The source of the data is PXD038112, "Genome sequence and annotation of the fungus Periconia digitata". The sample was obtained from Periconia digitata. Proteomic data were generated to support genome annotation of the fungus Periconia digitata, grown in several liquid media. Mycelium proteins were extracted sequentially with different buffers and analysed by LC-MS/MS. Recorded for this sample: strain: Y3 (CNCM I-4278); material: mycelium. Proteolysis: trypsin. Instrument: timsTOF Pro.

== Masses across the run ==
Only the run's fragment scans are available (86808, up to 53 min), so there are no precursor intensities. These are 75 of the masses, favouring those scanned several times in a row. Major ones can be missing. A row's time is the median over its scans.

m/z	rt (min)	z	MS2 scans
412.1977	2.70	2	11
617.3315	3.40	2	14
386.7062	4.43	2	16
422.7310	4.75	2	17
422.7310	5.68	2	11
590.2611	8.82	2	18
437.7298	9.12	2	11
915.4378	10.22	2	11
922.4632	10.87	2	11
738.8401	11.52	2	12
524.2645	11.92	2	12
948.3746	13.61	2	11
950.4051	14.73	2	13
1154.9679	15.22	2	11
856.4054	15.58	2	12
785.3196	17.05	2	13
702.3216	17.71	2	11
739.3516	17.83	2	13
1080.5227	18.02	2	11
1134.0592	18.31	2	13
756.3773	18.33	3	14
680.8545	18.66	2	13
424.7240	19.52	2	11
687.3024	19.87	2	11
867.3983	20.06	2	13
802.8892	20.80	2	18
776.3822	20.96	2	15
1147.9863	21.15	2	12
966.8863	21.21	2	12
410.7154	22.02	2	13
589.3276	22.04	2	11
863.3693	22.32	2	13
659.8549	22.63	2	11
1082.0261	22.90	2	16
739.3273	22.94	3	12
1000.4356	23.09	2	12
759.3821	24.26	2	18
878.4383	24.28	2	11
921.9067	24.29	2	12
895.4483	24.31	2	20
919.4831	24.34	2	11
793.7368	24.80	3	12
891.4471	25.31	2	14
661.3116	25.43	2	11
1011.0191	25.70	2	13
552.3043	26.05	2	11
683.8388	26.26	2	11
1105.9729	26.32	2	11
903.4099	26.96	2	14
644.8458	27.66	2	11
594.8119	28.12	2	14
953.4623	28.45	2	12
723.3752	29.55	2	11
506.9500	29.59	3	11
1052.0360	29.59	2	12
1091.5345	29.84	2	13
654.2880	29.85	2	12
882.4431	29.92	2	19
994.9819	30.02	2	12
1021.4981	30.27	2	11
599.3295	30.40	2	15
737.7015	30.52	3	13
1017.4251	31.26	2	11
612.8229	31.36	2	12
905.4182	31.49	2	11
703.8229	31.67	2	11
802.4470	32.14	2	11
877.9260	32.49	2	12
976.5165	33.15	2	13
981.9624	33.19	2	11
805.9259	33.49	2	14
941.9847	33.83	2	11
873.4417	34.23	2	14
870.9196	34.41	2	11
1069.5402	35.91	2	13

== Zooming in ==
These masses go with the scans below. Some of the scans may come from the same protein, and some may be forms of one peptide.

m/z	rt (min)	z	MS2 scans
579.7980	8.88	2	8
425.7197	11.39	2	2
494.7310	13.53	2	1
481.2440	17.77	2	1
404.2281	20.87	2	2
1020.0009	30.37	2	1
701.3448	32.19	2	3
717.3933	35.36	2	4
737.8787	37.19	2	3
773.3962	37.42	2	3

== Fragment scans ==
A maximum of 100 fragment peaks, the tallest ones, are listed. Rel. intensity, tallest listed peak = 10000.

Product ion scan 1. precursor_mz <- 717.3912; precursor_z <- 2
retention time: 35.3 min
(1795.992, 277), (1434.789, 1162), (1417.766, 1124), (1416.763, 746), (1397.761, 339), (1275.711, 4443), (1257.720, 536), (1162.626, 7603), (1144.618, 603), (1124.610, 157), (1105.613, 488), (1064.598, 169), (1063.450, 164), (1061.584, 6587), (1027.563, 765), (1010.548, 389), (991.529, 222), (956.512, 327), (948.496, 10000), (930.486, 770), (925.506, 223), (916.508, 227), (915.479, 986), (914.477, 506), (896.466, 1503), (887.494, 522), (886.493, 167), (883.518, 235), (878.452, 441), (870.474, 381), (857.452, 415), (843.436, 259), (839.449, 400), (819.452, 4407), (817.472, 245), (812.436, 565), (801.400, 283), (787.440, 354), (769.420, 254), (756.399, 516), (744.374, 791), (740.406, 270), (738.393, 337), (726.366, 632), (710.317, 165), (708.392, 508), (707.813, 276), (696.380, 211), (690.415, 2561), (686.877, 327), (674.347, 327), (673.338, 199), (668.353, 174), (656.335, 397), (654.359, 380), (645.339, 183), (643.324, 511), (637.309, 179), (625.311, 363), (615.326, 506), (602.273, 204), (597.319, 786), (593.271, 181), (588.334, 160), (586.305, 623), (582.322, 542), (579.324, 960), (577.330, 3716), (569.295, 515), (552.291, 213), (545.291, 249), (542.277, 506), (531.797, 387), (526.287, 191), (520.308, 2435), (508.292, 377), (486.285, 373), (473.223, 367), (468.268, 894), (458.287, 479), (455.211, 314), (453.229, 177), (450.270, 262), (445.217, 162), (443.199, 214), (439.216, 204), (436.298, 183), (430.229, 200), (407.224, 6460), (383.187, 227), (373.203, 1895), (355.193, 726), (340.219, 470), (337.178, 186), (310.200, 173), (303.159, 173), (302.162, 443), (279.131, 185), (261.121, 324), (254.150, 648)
Sequence: ASITLEELGLPYK [confident, 99%]
Protein: Glutathione S-transferase (PDIGIT_LOCUS6126, A0A9W4UBX3)
Fragment ions: 254.150 -> b3-H2O, 261.121 -> internal-PY, 355.193 -> b4-H2O, 373.203 -> b4, 407.224 -> y3, 473.223 -> internal-TLEE, 486.285 -> b5, 520.308 -> y4, 577.330 -> y5, 597.319 -> b6-H2O, 615.326 -> b6, 690.415 -> y6, 708.392 -> p-H2O^2, 726.366 -> b7-H2O, 744.374 -> b7, 819.452 -> y7, 839.449 -> b8-H2O, 857.452 -> b8, 896.466 -> b9-H2O, 914.477 -> b9, 930.486 -> y8-H2O, 948.496 -> y8, 1027.563 -> b10, 1061.584 -> y9, 1124.610 -> b11, 1144.618 -> y10-H2O, 1162.626 -> y10, 1257.720 -> y11-H2O, 1275.711 -> y11

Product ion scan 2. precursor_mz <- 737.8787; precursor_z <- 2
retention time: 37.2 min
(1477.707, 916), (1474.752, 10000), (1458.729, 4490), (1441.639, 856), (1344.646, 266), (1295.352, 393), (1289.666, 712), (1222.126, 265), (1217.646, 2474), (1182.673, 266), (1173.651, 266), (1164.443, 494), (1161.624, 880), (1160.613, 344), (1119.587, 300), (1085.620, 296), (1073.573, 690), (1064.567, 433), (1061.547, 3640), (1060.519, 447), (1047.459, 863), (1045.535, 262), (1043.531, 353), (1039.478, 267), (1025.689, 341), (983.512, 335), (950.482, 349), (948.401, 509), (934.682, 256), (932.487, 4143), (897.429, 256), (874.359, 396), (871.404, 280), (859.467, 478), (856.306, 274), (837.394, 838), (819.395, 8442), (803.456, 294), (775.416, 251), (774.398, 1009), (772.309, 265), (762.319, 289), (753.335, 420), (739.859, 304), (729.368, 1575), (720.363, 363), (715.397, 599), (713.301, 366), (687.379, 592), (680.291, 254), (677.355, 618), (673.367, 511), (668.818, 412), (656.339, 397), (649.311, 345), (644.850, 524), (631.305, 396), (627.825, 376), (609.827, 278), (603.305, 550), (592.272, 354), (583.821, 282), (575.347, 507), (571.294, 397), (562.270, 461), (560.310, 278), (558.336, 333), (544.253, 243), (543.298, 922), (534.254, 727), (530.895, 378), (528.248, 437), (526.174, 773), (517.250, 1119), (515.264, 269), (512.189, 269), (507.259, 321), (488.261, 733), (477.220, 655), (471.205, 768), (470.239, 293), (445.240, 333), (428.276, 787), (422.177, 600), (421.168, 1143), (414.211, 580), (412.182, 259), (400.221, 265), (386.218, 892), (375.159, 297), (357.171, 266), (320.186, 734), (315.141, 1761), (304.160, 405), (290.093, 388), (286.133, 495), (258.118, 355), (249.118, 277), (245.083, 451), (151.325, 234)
Sequence: WAGVEIDEFPALK [confident, 99%]
Protein: Glutathione S-transferase (PDIGIT_LOCUS6126, A0A9W4UBX3)
Fragment ions: 258.118 -> b2, 315.141 -> b3, 386.218 -> a4, 414.211 -> b4, 428.276 -> y4, 558.336 -> y5-NH3, 575.347 -> y5, 644.850 -> y12^2, 656.339 -> b6, 687.379 -> y6-NH3, 729.368 -> p-NH3^2, 932.487 -> y8, 1043.531 -> y9-H2O, 1047.459 -> b9, 1061.547 -> y9, 1160.613 -> y10, 1217.646 -> y11, 1474.752 -> p

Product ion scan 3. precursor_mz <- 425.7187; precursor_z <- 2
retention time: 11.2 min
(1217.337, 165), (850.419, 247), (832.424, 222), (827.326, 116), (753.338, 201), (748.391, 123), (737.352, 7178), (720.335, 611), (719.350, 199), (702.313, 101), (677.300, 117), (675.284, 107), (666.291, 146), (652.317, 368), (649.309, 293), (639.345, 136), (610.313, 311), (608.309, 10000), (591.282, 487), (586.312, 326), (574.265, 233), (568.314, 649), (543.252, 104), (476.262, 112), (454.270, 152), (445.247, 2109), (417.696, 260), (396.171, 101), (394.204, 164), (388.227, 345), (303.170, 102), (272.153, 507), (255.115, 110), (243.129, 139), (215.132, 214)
Sequence: IEYGVNR [confident, 99%]
Protein: Glutathione S-transferase (PDIGIT_LOCUS6126, A0A9W4UBX3)
Fragment ions: 388.227 -> y3, 445.247 -> y4, 591.282 -> y5-NH3, 608.309 -> y5, 719.350 -> y6-H2O, 720.335 -> y6-NH3, 737.352 -> y6

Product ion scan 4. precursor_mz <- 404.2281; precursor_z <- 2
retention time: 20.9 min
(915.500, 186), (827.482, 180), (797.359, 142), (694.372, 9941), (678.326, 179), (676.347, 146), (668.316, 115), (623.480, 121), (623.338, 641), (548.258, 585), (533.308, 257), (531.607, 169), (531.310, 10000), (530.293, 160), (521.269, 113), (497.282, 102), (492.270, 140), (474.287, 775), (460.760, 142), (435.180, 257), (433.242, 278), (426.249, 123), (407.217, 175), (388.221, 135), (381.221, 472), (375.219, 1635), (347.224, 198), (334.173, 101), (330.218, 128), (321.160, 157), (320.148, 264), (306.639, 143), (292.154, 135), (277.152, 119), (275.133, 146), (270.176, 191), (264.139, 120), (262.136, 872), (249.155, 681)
Sequence: LYGVLDK [confident, 99%]
Protein: Glutathione S-transferase (PDIGIT_LOCUS6126, A0A9W4UBX3)
Fragment ions: 249.155 -> a2, 262.136 -> y2, 277.152 -> b2, 334.173 -> b3, 375.219 -> y3, 433.242 -> b4, 474.287 -> y4, 531.310 -> y5, 694.372 -> y6

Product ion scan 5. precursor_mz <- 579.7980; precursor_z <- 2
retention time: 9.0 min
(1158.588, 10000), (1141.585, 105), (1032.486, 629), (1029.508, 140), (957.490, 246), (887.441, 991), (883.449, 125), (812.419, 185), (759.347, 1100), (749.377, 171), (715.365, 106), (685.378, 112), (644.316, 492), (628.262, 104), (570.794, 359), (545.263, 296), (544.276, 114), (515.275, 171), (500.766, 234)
Sequence: ASLKDPAEAEK [confident, 99%]
Protein: Glutathione S-transferase (PDIGIT_LOCUS6126, A0A9W4UBX3)
Fragment ions: 500.766 -> y9^2, 515.275 -> b5, 544.276 -> y10^2, 570.794 -> p-H2O^2, 644.316 -> y6, 759.347 -> y7, 812.419 -> b8, 883.449 -> b9, 887.441 -> y8, 1158.588 -> p

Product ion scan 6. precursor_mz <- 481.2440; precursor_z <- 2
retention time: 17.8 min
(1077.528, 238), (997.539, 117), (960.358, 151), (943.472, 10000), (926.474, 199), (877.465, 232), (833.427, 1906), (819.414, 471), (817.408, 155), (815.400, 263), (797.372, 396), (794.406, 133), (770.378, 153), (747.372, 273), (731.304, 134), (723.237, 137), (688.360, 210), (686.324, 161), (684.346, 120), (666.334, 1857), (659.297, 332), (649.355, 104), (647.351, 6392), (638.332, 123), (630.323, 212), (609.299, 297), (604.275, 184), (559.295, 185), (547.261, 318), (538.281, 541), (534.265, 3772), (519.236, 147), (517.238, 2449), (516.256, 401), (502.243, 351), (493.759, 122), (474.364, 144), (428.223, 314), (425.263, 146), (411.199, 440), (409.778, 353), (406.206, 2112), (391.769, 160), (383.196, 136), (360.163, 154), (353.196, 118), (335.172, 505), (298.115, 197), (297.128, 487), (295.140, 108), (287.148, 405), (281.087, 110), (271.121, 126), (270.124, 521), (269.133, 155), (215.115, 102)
Sequence: QWIQAGMK [confident, 99%]
Protein: Glutathione S-transferase (PDIGIT_LOCUS6126, A0A9W4UBX3)
Fragment ions: 287.148 -> a2, 297.128 -> b2-H2O, 298.115 -> b2-NH3, 335.172 -> y3, 406.206 -> y4, 411.199 -> b3-NH3, 428.223 -> b3, 517.238 -> y5-NH3, 534.265 -> y5, 538.281 -> b4-H2O, 609.299 -> b5-H2O, 630.323 -> y6-NH3, 647.351 -> y6, 666.334 -> b6-H2O, 684.346 -> b6, 797.372 -> b7-H2O, 815.400 -> b7, 833.427 -> y7

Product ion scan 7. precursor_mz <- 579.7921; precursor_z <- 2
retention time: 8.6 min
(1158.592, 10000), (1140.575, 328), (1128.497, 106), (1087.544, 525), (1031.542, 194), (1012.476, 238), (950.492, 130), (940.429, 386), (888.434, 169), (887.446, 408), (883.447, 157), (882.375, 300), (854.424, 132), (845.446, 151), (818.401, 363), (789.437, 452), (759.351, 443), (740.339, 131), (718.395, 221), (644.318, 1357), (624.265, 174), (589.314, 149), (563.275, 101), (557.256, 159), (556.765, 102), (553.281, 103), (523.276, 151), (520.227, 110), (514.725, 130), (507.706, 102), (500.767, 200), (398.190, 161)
The same precursor as scan 5 and at about the same time. Shared peaks include that scan's b9, y6, y7, y8 and y9^2.
Sequence: ASLKDPAEAEK [fairly confident, 90%]
Protein: Glutathione S-transferase (PDIGIT_LOCUS6126, A0A9W4UBX3)
Fragment ions: 398.190 -> b8-NH3^2, 500.767 -> y9^2, 644.318 -> y6, 759.351 -> y7, 883.447 -> b9, 887.446 -> y8, 1012.476 -> b10, 1087.544 -> y10, 1158.592 -> p

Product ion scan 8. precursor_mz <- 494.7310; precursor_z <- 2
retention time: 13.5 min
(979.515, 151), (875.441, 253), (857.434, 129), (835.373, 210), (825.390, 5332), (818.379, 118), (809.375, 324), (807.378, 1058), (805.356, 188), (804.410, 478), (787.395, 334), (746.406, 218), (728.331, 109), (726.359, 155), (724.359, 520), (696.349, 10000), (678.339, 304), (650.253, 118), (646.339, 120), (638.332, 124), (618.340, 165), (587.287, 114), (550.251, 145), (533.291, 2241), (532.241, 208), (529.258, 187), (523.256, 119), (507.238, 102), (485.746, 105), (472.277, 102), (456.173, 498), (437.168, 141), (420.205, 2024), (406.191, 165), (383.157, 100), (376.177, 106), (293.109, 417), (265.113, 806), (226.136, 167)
Sequence: YEYITGDK [confident, 99%]
Protein: Glutathione S-transferase (PDIGIT_LOCUS6126, A0A9W4UBX3)
Fragment ions: 265.113 -> a2, 293.109 -> b2, 406.191 -> internal-EYI, 420.205 -> y4, 456.173 -> b3, 507.238 -> internal-EYIT, 533.291 -> y5, 678.339 -> y6-H2O, 696.349 -> y6, 807.378 -> y7-H2O, 825.390 -> y7

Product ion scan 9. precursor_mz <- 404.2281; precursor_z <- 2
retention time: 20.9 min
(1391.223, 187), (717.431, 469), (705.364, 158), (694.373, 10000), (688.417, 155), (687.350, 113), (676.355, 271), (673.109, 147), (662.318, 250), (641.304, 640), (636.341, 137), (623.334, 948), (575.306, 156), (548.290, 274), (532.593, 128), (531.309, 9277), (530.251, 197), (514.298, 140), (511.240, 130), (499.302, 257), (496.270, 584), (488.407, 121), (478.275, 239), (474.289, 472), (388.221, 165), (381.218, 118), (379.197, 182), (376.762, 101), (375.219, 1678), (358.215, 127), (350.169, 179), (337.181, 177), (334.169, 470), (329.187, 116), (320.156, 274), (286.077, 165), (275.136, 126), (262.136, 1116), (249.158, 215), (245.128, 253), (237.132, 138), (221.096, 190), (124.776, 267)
The same precursor as scan 4 and at about the same time. Shared peaks include that scan's b3, y2, y3, y4, y5 and y6.
Sequence: LYGVLDK [confident, 99%]
Protein: Glutathione S-transferase (PDIGIT_LOCUS6126, A0A9W4UBX3)
Fragment ions: 249.158 -> a2, 262.136 -> y2, 320.156 -> internal-YGV, 334.169 -> b3, 375.219 -> y3, 474.289 -> y4, 531.309 -> y5, 676.355 -> y6-H2O, 694.373 -> y6

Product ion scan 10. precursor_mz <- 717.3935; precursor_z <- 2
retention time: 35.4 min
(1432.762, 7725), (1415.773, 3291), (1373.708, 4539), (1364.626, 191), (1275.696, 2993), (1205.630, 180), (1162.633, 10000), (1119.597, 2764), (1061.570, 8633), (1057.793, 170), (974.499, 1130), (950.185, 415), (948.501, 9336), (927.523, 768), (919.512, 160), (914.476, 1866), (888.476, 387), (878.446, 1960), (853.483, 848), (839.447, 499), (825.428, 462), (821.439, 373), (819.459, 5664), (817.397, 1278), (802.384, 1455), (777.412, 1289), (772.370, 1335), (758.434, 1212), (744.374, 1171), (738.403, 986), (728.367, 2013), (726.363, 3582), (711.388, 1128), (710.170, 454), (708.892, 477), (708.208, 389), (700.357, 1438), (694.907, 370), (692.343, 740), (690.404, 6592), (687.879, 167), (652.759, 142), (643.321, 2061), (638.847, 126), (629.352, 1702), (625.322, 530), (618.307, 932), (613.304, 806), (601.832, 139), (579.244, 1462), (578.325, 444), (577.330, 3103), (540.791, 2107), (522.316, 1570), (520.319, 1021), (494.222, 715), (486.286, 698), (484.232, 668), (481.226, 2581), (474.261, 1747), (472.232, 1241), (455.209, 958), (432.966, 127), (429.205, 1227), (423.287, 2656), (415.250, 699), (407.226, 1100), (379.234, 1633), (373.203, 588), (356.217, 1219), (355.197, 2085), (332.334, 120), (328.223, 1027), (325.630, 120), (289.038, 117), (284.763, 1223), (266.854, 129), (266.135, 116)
The same precursor as scan 1 and at about the same time. The peaks in common include scan 1's y4, y5, y6, y7, y8, y9, y10 and y11.
Sequence: ASITLEELGLPYK [confident, 99%]
Protein: Glutathione S-transferase (PDIGIT_LOCUS6126, A0A9W4UBX3)
Fragment ions: 328.223 -> internal-ITL, 355.197 -> b4-H2O, 373.203 -> b4, 407.226 -> y3, 415.250 -> internal-SITL, 486.286 -> b5, 520.319 -> y4, 577.330 -> y5, 629.352 -> y11-H2O^2, 690.404 -> y6, 708.892 -> p-NH3^2, 726.363 -> b7-H2O, 744.374 -> b7, 819.459 -> y7, 839.447 -> b8-H2O, 914.476 -> b9, 948.501 -> y8, 1061.570 -> y9, 1162.633 -> y10, 1275.696 -> y11

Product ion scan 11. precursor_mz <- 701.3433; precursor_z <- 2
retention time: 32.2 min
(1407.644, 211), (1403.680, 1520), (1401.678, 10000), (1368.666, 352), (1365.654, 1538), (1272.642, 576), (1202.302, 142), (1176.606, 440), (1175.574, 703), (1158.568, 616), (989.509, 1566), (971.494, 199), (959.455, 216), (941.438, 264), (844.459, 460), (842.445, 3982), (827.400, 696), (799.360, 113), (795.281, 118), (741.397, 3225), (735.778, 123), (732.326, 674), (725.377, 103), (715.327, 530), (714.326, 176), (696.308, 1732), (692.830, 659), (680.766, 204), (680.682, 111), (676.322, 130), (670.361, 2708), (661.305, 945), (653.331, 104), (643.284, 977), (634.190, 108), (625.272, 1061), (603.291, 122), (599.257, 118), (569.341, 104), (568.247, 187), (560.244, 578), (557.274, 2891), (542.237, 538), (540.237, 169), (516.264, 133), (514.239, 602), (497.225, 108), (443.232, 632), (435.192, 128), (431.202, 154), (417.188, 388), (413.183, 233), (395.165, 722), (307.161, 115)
Sequence: EPWFTAINPNGR [confident, 99%]
Protein: Glutathione S-transferase (PDIGIT_LOCUS6126, A0A9W4UBX3)
Fragment ions: 395.165 -> b3-H2O, 413.183 -> b3, 431.202 -> internal-PWF, 443.232 -> y4, 542.237 -> b4-H2O, 557.274 -> y5, 560.244 -> b4, 603.291 -> internal-PWFTA, 643.284 -> b5-H2O, 653.331 -> y6-NH3, 661.305 -> b5, 670.361 -> y6, 692.830 -> p-NH3^2, 714.326 -> b6-H2O, 732.326 -> b6, 741.397 -> y7, 827.400 -> b7-H2O, 842.445 -> y8, 941.438 -> b8-H2O, 959.455 -> b8, 971.494 -> y9-H2O, 989.509 -> y9, 1158.568 -> y10-NH3, 1175.574 -> y10, 1272.642 -> y11, 1401.678 -> p

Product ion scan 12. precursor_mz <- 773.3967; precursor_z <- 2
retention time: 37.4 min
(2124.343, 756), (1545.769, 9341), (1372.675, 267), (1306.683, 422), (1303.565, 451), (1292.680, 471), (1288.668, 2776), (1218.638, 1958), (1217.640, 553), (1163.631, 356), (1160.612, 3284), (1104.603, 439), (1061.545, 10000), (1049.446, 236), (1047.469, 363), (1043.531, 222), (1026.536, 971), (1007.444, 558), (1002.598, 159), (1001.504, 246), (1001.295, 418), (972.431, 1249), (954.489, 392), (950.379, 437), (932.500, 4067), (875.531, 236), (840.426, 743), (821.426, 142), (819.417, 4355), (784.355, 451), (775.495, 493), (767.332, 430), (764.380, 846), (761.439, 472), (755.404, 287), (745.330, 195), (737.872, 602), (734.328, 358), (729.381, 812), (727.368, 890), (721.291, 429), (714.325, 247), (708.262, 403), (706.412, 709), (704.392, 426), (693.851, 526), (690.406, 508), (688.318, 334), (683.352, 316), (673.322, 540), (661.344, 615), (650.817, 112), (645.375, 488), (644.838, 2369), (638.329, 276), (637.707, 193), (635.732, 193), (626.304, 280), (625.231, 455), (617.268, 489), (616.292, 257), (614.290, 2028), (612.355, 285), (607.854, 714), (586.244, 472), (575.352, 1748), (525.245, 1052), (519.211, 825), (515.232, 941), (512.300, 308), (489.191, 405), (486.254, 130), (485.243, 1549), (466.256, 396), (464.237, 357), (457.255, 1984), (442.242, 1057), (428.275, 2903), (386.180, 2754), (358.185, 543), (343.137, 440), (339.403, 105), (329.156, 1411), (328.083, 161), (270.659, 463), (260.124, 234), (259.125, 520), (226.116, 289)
Relative to scan 2, the neutral mass is about 71.04 Da heavier. The peaks in common include scan 2's y5, y8, y9, y10, y11 and y12^2. Shifted by that mass: that scan's b2 to 329.156 (b3 here), b3 to 386.180 (b4 here), b4 to 485.243 (b5 here), b6 to 727.368 (b7 here).
Sequence: AWAGVEIDEFPALK [confident, 99%]
Protein: Glutathione S-transferase (PDIGIT_LOCUS6126, A0A9W4UBX3)
Fragment ions: 329.156 -> b3, 358.185 -> a4, 386.180 -> b4, 457.255 -> a5, 485.243 -> b5, 489.191 -> internal-DEFP, 575.352 -> y5, 614.290 -> b6, 644.838 -> y12^2, 704.392 -> y6, 727.368 -> b7, 737.872 -> y13^2, 764.380 -> p-H2O^2, 819.417 -> y7, 932.500 -> y8, 1043.531 -> y9-H2O, 1061.545 -> y9, 1160.612 -> y10, 1217.640 -> y11, 1288.668 -> y12

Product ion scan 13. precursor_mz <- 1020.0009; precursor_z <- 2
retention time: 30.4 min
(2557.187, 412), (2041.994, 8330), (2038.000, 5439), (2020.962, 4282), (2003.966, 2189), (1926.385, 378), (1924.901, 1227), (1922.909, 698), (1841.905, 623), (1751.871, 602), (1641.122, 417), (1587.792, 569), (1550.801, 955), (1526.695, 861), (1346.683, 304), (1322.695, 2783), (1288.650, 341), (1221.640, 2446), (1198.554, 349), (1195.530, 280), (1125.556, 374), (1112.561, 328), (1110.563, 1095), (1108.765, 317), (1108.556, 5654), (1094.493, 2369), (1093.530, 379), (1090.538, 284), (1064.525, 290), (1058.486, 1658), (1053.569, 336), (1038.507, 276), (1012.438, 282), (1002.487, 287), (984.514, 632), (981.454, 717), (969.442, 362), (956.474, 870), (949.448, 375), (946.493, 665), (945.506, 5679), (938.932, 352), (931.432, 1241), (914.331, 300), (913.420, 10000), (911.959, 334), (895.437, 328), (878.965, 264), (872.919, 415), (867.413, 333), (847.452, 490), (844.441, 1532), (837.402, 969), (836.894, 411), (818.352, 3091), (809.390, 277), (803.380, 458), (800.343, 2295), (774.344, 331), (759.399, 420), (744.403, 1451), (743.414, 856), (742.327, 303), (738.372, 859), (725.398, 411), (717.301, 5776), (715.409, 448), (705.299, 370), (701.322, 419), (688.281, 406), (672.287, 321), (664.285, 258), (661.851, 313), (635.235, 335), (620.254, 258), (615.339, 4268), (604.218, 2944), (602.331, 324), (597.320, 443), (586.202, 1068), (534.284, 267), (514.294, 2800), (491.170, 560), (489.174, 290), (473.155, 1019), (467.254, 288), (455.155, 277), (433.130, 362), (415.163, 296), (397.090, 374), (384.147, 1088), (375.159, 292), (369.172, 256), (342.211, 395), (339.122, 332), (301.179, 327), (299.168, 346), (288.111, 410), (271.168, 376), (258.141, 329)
Sequence: (+42.01)-ASSNSDITLYTTQTPNGVK [confident, 99%]
Protein: Glutathione S-transferase (PDIGIT_LOCUS6126, A0A9W4UBX3)
Fragment ions: 384.147 -> b4-H2O, 514.294 -> y5, 586.202 -> b6-H2O, 602.331 -> y11-H2O^2, 604.218 -> b6, 615.339 -> y6, 661.851 -> y12^2, 717.301 -> b7, 725.398 -> y7-H2O, 743.414 -> y7, 800.343 -> b8-H2O, 818.352 -> b8, 844.441 -> y8, 913.420 -> b9-H2O, 931.432 -> b9, 945.506 -> y9, 1090.538 -> y10-H2O, 1094.493 -> b10, 1108.556 -> y10, 1195.530 -> b11, 1221.640 -> y11, 1322.695 -> y12, 1550.801 -> y14, 1751.871 -> y16

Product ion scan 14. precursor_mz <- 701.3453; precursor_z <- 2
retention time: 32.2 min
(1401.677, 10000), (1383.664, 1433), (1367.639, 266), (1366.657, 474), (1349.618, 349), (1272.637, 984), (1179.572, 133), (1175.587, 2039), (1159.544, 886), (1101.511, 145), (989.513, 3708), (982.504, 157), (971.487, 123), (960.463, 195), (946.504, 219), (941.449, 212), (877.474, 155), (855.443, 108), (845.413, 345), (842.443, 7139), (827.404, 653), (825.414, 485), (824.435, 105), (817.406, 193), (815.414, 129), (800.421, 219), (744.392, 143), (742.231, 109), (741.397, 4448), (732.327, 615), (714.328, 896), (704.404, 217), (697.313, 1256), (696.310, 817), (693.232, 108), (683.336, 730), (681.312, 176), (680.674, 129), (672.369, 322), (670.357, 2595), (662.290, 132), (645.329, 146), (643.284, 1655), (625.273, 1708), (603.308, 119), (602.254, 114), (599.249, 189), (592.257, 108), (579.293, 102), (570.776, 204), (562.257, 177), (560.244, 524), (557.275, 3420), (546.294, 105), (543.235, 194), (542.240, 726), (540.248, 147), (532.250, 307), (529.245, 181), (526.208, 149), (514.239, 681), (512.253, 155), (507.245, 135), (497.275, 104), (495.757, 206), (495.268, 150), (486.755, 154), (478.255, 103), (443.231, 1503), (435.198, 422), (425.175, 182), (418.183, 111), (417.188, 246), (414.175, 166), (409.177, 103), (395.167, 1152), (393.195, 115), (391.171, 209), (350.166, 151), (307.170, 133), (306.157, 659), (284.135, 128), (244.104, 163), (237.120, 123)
The same precursor as scan 11 and at about the same time. Shared peaks include that scan's y4, y5, y6, y7, y8, y9, y10 and y11.
Sequence: EPWFTAINPNGR [confident, 99%]
Protein: Glutathione S-transferase (PDIGIT_LOCUS6126, A0A9W4UBX3)
Fragment ions: 284.135 -> internal-PW, 395.167 -> b3-H2O, 417.188 -> internal-WFT-H2O, 435.198 -> internal-WFT, 443.231 -> y4, 532.250 -> a4, 540.248 -> y5-NH3, 542.240 -> b4-H2O, 557.275 -> y5, 560.244 -> b4, 579.293 -> y10-H2O^2, 643.284 -> b5-H2O, 670.357 -> y6, 714.328 -> b6-H2O, 732.327 -> b6, 741.397 -> y7, 824.435 -> y8-H2O, 825.414 -> y8-NH3, 827.404 -> b7-H2O, 842.443 -> y8, 845.413 -> b7, 941.449 -> b8-H2O, 971.487 -> y9-H2O, 989.513 -> y9, 1175.587 -> y10, 1272.637 -> y11, 1401.677 -> p

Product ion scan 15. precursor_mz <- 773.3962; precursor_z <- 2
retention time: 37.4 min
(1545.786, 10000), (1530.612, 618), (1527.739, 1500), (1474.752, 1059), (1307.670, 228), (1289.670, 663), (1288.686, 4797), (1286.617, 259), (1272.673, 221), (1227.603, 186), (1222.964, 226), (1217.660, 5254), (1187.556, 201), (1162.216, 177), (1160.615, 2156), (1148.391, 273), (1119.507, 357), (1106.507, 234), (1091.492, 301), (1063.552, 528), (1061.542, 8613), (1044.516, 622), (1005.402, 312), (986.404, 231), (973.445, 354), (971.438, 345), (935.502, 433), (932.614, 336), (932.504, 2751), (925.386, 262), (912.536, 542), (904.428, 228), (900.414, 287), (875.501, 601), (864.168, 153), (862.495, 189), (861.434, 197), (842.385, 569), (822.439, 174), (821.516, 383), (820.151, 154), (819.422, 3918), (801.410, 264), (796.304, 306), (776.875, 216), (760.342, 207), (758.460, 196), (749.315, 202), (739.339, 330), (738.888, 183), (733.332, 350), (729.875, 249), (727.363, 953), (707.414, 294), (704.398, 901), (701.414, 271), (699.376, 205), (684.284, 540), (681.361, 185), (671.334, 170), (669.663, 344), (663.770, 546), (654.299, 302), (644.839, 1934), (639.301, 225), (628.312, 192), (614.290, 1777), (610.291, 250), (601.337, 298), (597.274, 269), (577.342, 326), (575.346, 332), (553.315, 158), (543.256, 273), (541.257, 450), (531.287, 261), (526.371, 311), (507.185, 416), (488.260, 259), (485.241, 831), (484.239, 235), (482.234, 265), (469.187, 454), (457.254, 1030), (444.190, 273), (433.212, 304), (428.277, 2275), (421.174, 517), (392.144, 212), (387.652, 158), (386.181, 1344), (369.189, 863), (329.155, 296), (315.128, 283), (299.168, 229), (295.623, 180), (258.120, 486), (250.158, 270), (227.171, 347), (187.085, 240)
The same precursor as scan 12 and at about the same time. Recurring here: that scan's y6, y7, y8, y9, y10, y11, y12 and y12^2.
Sequence: AWAGVEIDEFPALK [confident, 99%]
Protein: Glutathione S-transferase (PDIGIT_LOCUS6126, A0A9W4UBX3)
Fragment ions: 258.120 -> b2, 329.155 -> b3, 386.181 -> b4, 392.144 -> internal-DEF, 428.277 -> y4, 457.254 -> a5, 485.241 -> b5, 531.287 -> y9^2, 575.346 -> y5, 614.290 -> b6, 644.839 -> y12^2, 699.376 -> a7, 704.398 -> y6, 727.363 -> b7, 801.410 -> y7-H2O, 819.422 -> y7, 842.385 -> b8, 932.504 -> y8, 971.438 -> b9, 1044.516 -> y9-NH3, 1061.542 -> y9, 1160.615 -> y10, 1217.660 -> y11, 1286.617 -> b12, 1288.686 -> y12, 1474.752 -> y13, 1545.786 -> p

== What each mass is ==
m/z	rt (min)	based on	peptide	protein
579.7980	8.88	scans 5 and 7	ASLKDPAEAEK	Glutathione S-transferase (A0A9W4UBX3)
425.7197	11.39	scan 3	IEYGVNR	Glutathione S-transferase (A0A9W4UBX3)
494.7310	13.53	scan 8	YEYITGDK	Glutathione S-transferase (A0A9W4UBX3)
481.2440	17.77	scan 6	QWIQAGMK	Glutathione S-transferase (A0A9W4UBX3)
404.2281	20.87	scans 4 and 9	LYGVLDK	Glutathione S-transferase (A0A9W4UBX3)
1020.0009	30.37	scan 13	(+42.01)-ASSNSDITLYTTQTPNGVK	Glutathione S-transferase (A0A9W4UBX3)
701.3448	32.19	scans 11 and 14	EPWFTAINPNGR	Glutathione S-transferase (A0A9W4UBX3)
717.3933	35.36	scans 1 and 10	ASITLEELGLPYK	Glutathione S-transferase (A0A9W4UBX3)
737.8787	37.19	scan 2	WAGVEIDEFPALK	Glutathione S-transferase (A0A9W4UBX3)
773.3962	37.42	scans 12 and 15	AWAGVEIDEFPALK	Glutathione S-transferase (A0A9W4UBX3)

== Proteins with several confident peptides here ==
- Scans 1, 2, 3, 4, 5, 6, 7, 8, 9, 10, 11, 12, 13, 14 and 15: 10 peptides of Glutathione S-transferase (PDIGIT_LOCUS6126, A0A9W4UBX3). These scans cover residues 2-33, 46-57, 140-146, 154-160, 167-174, 190-203, 229-239 and 246-253 of its 260 residues.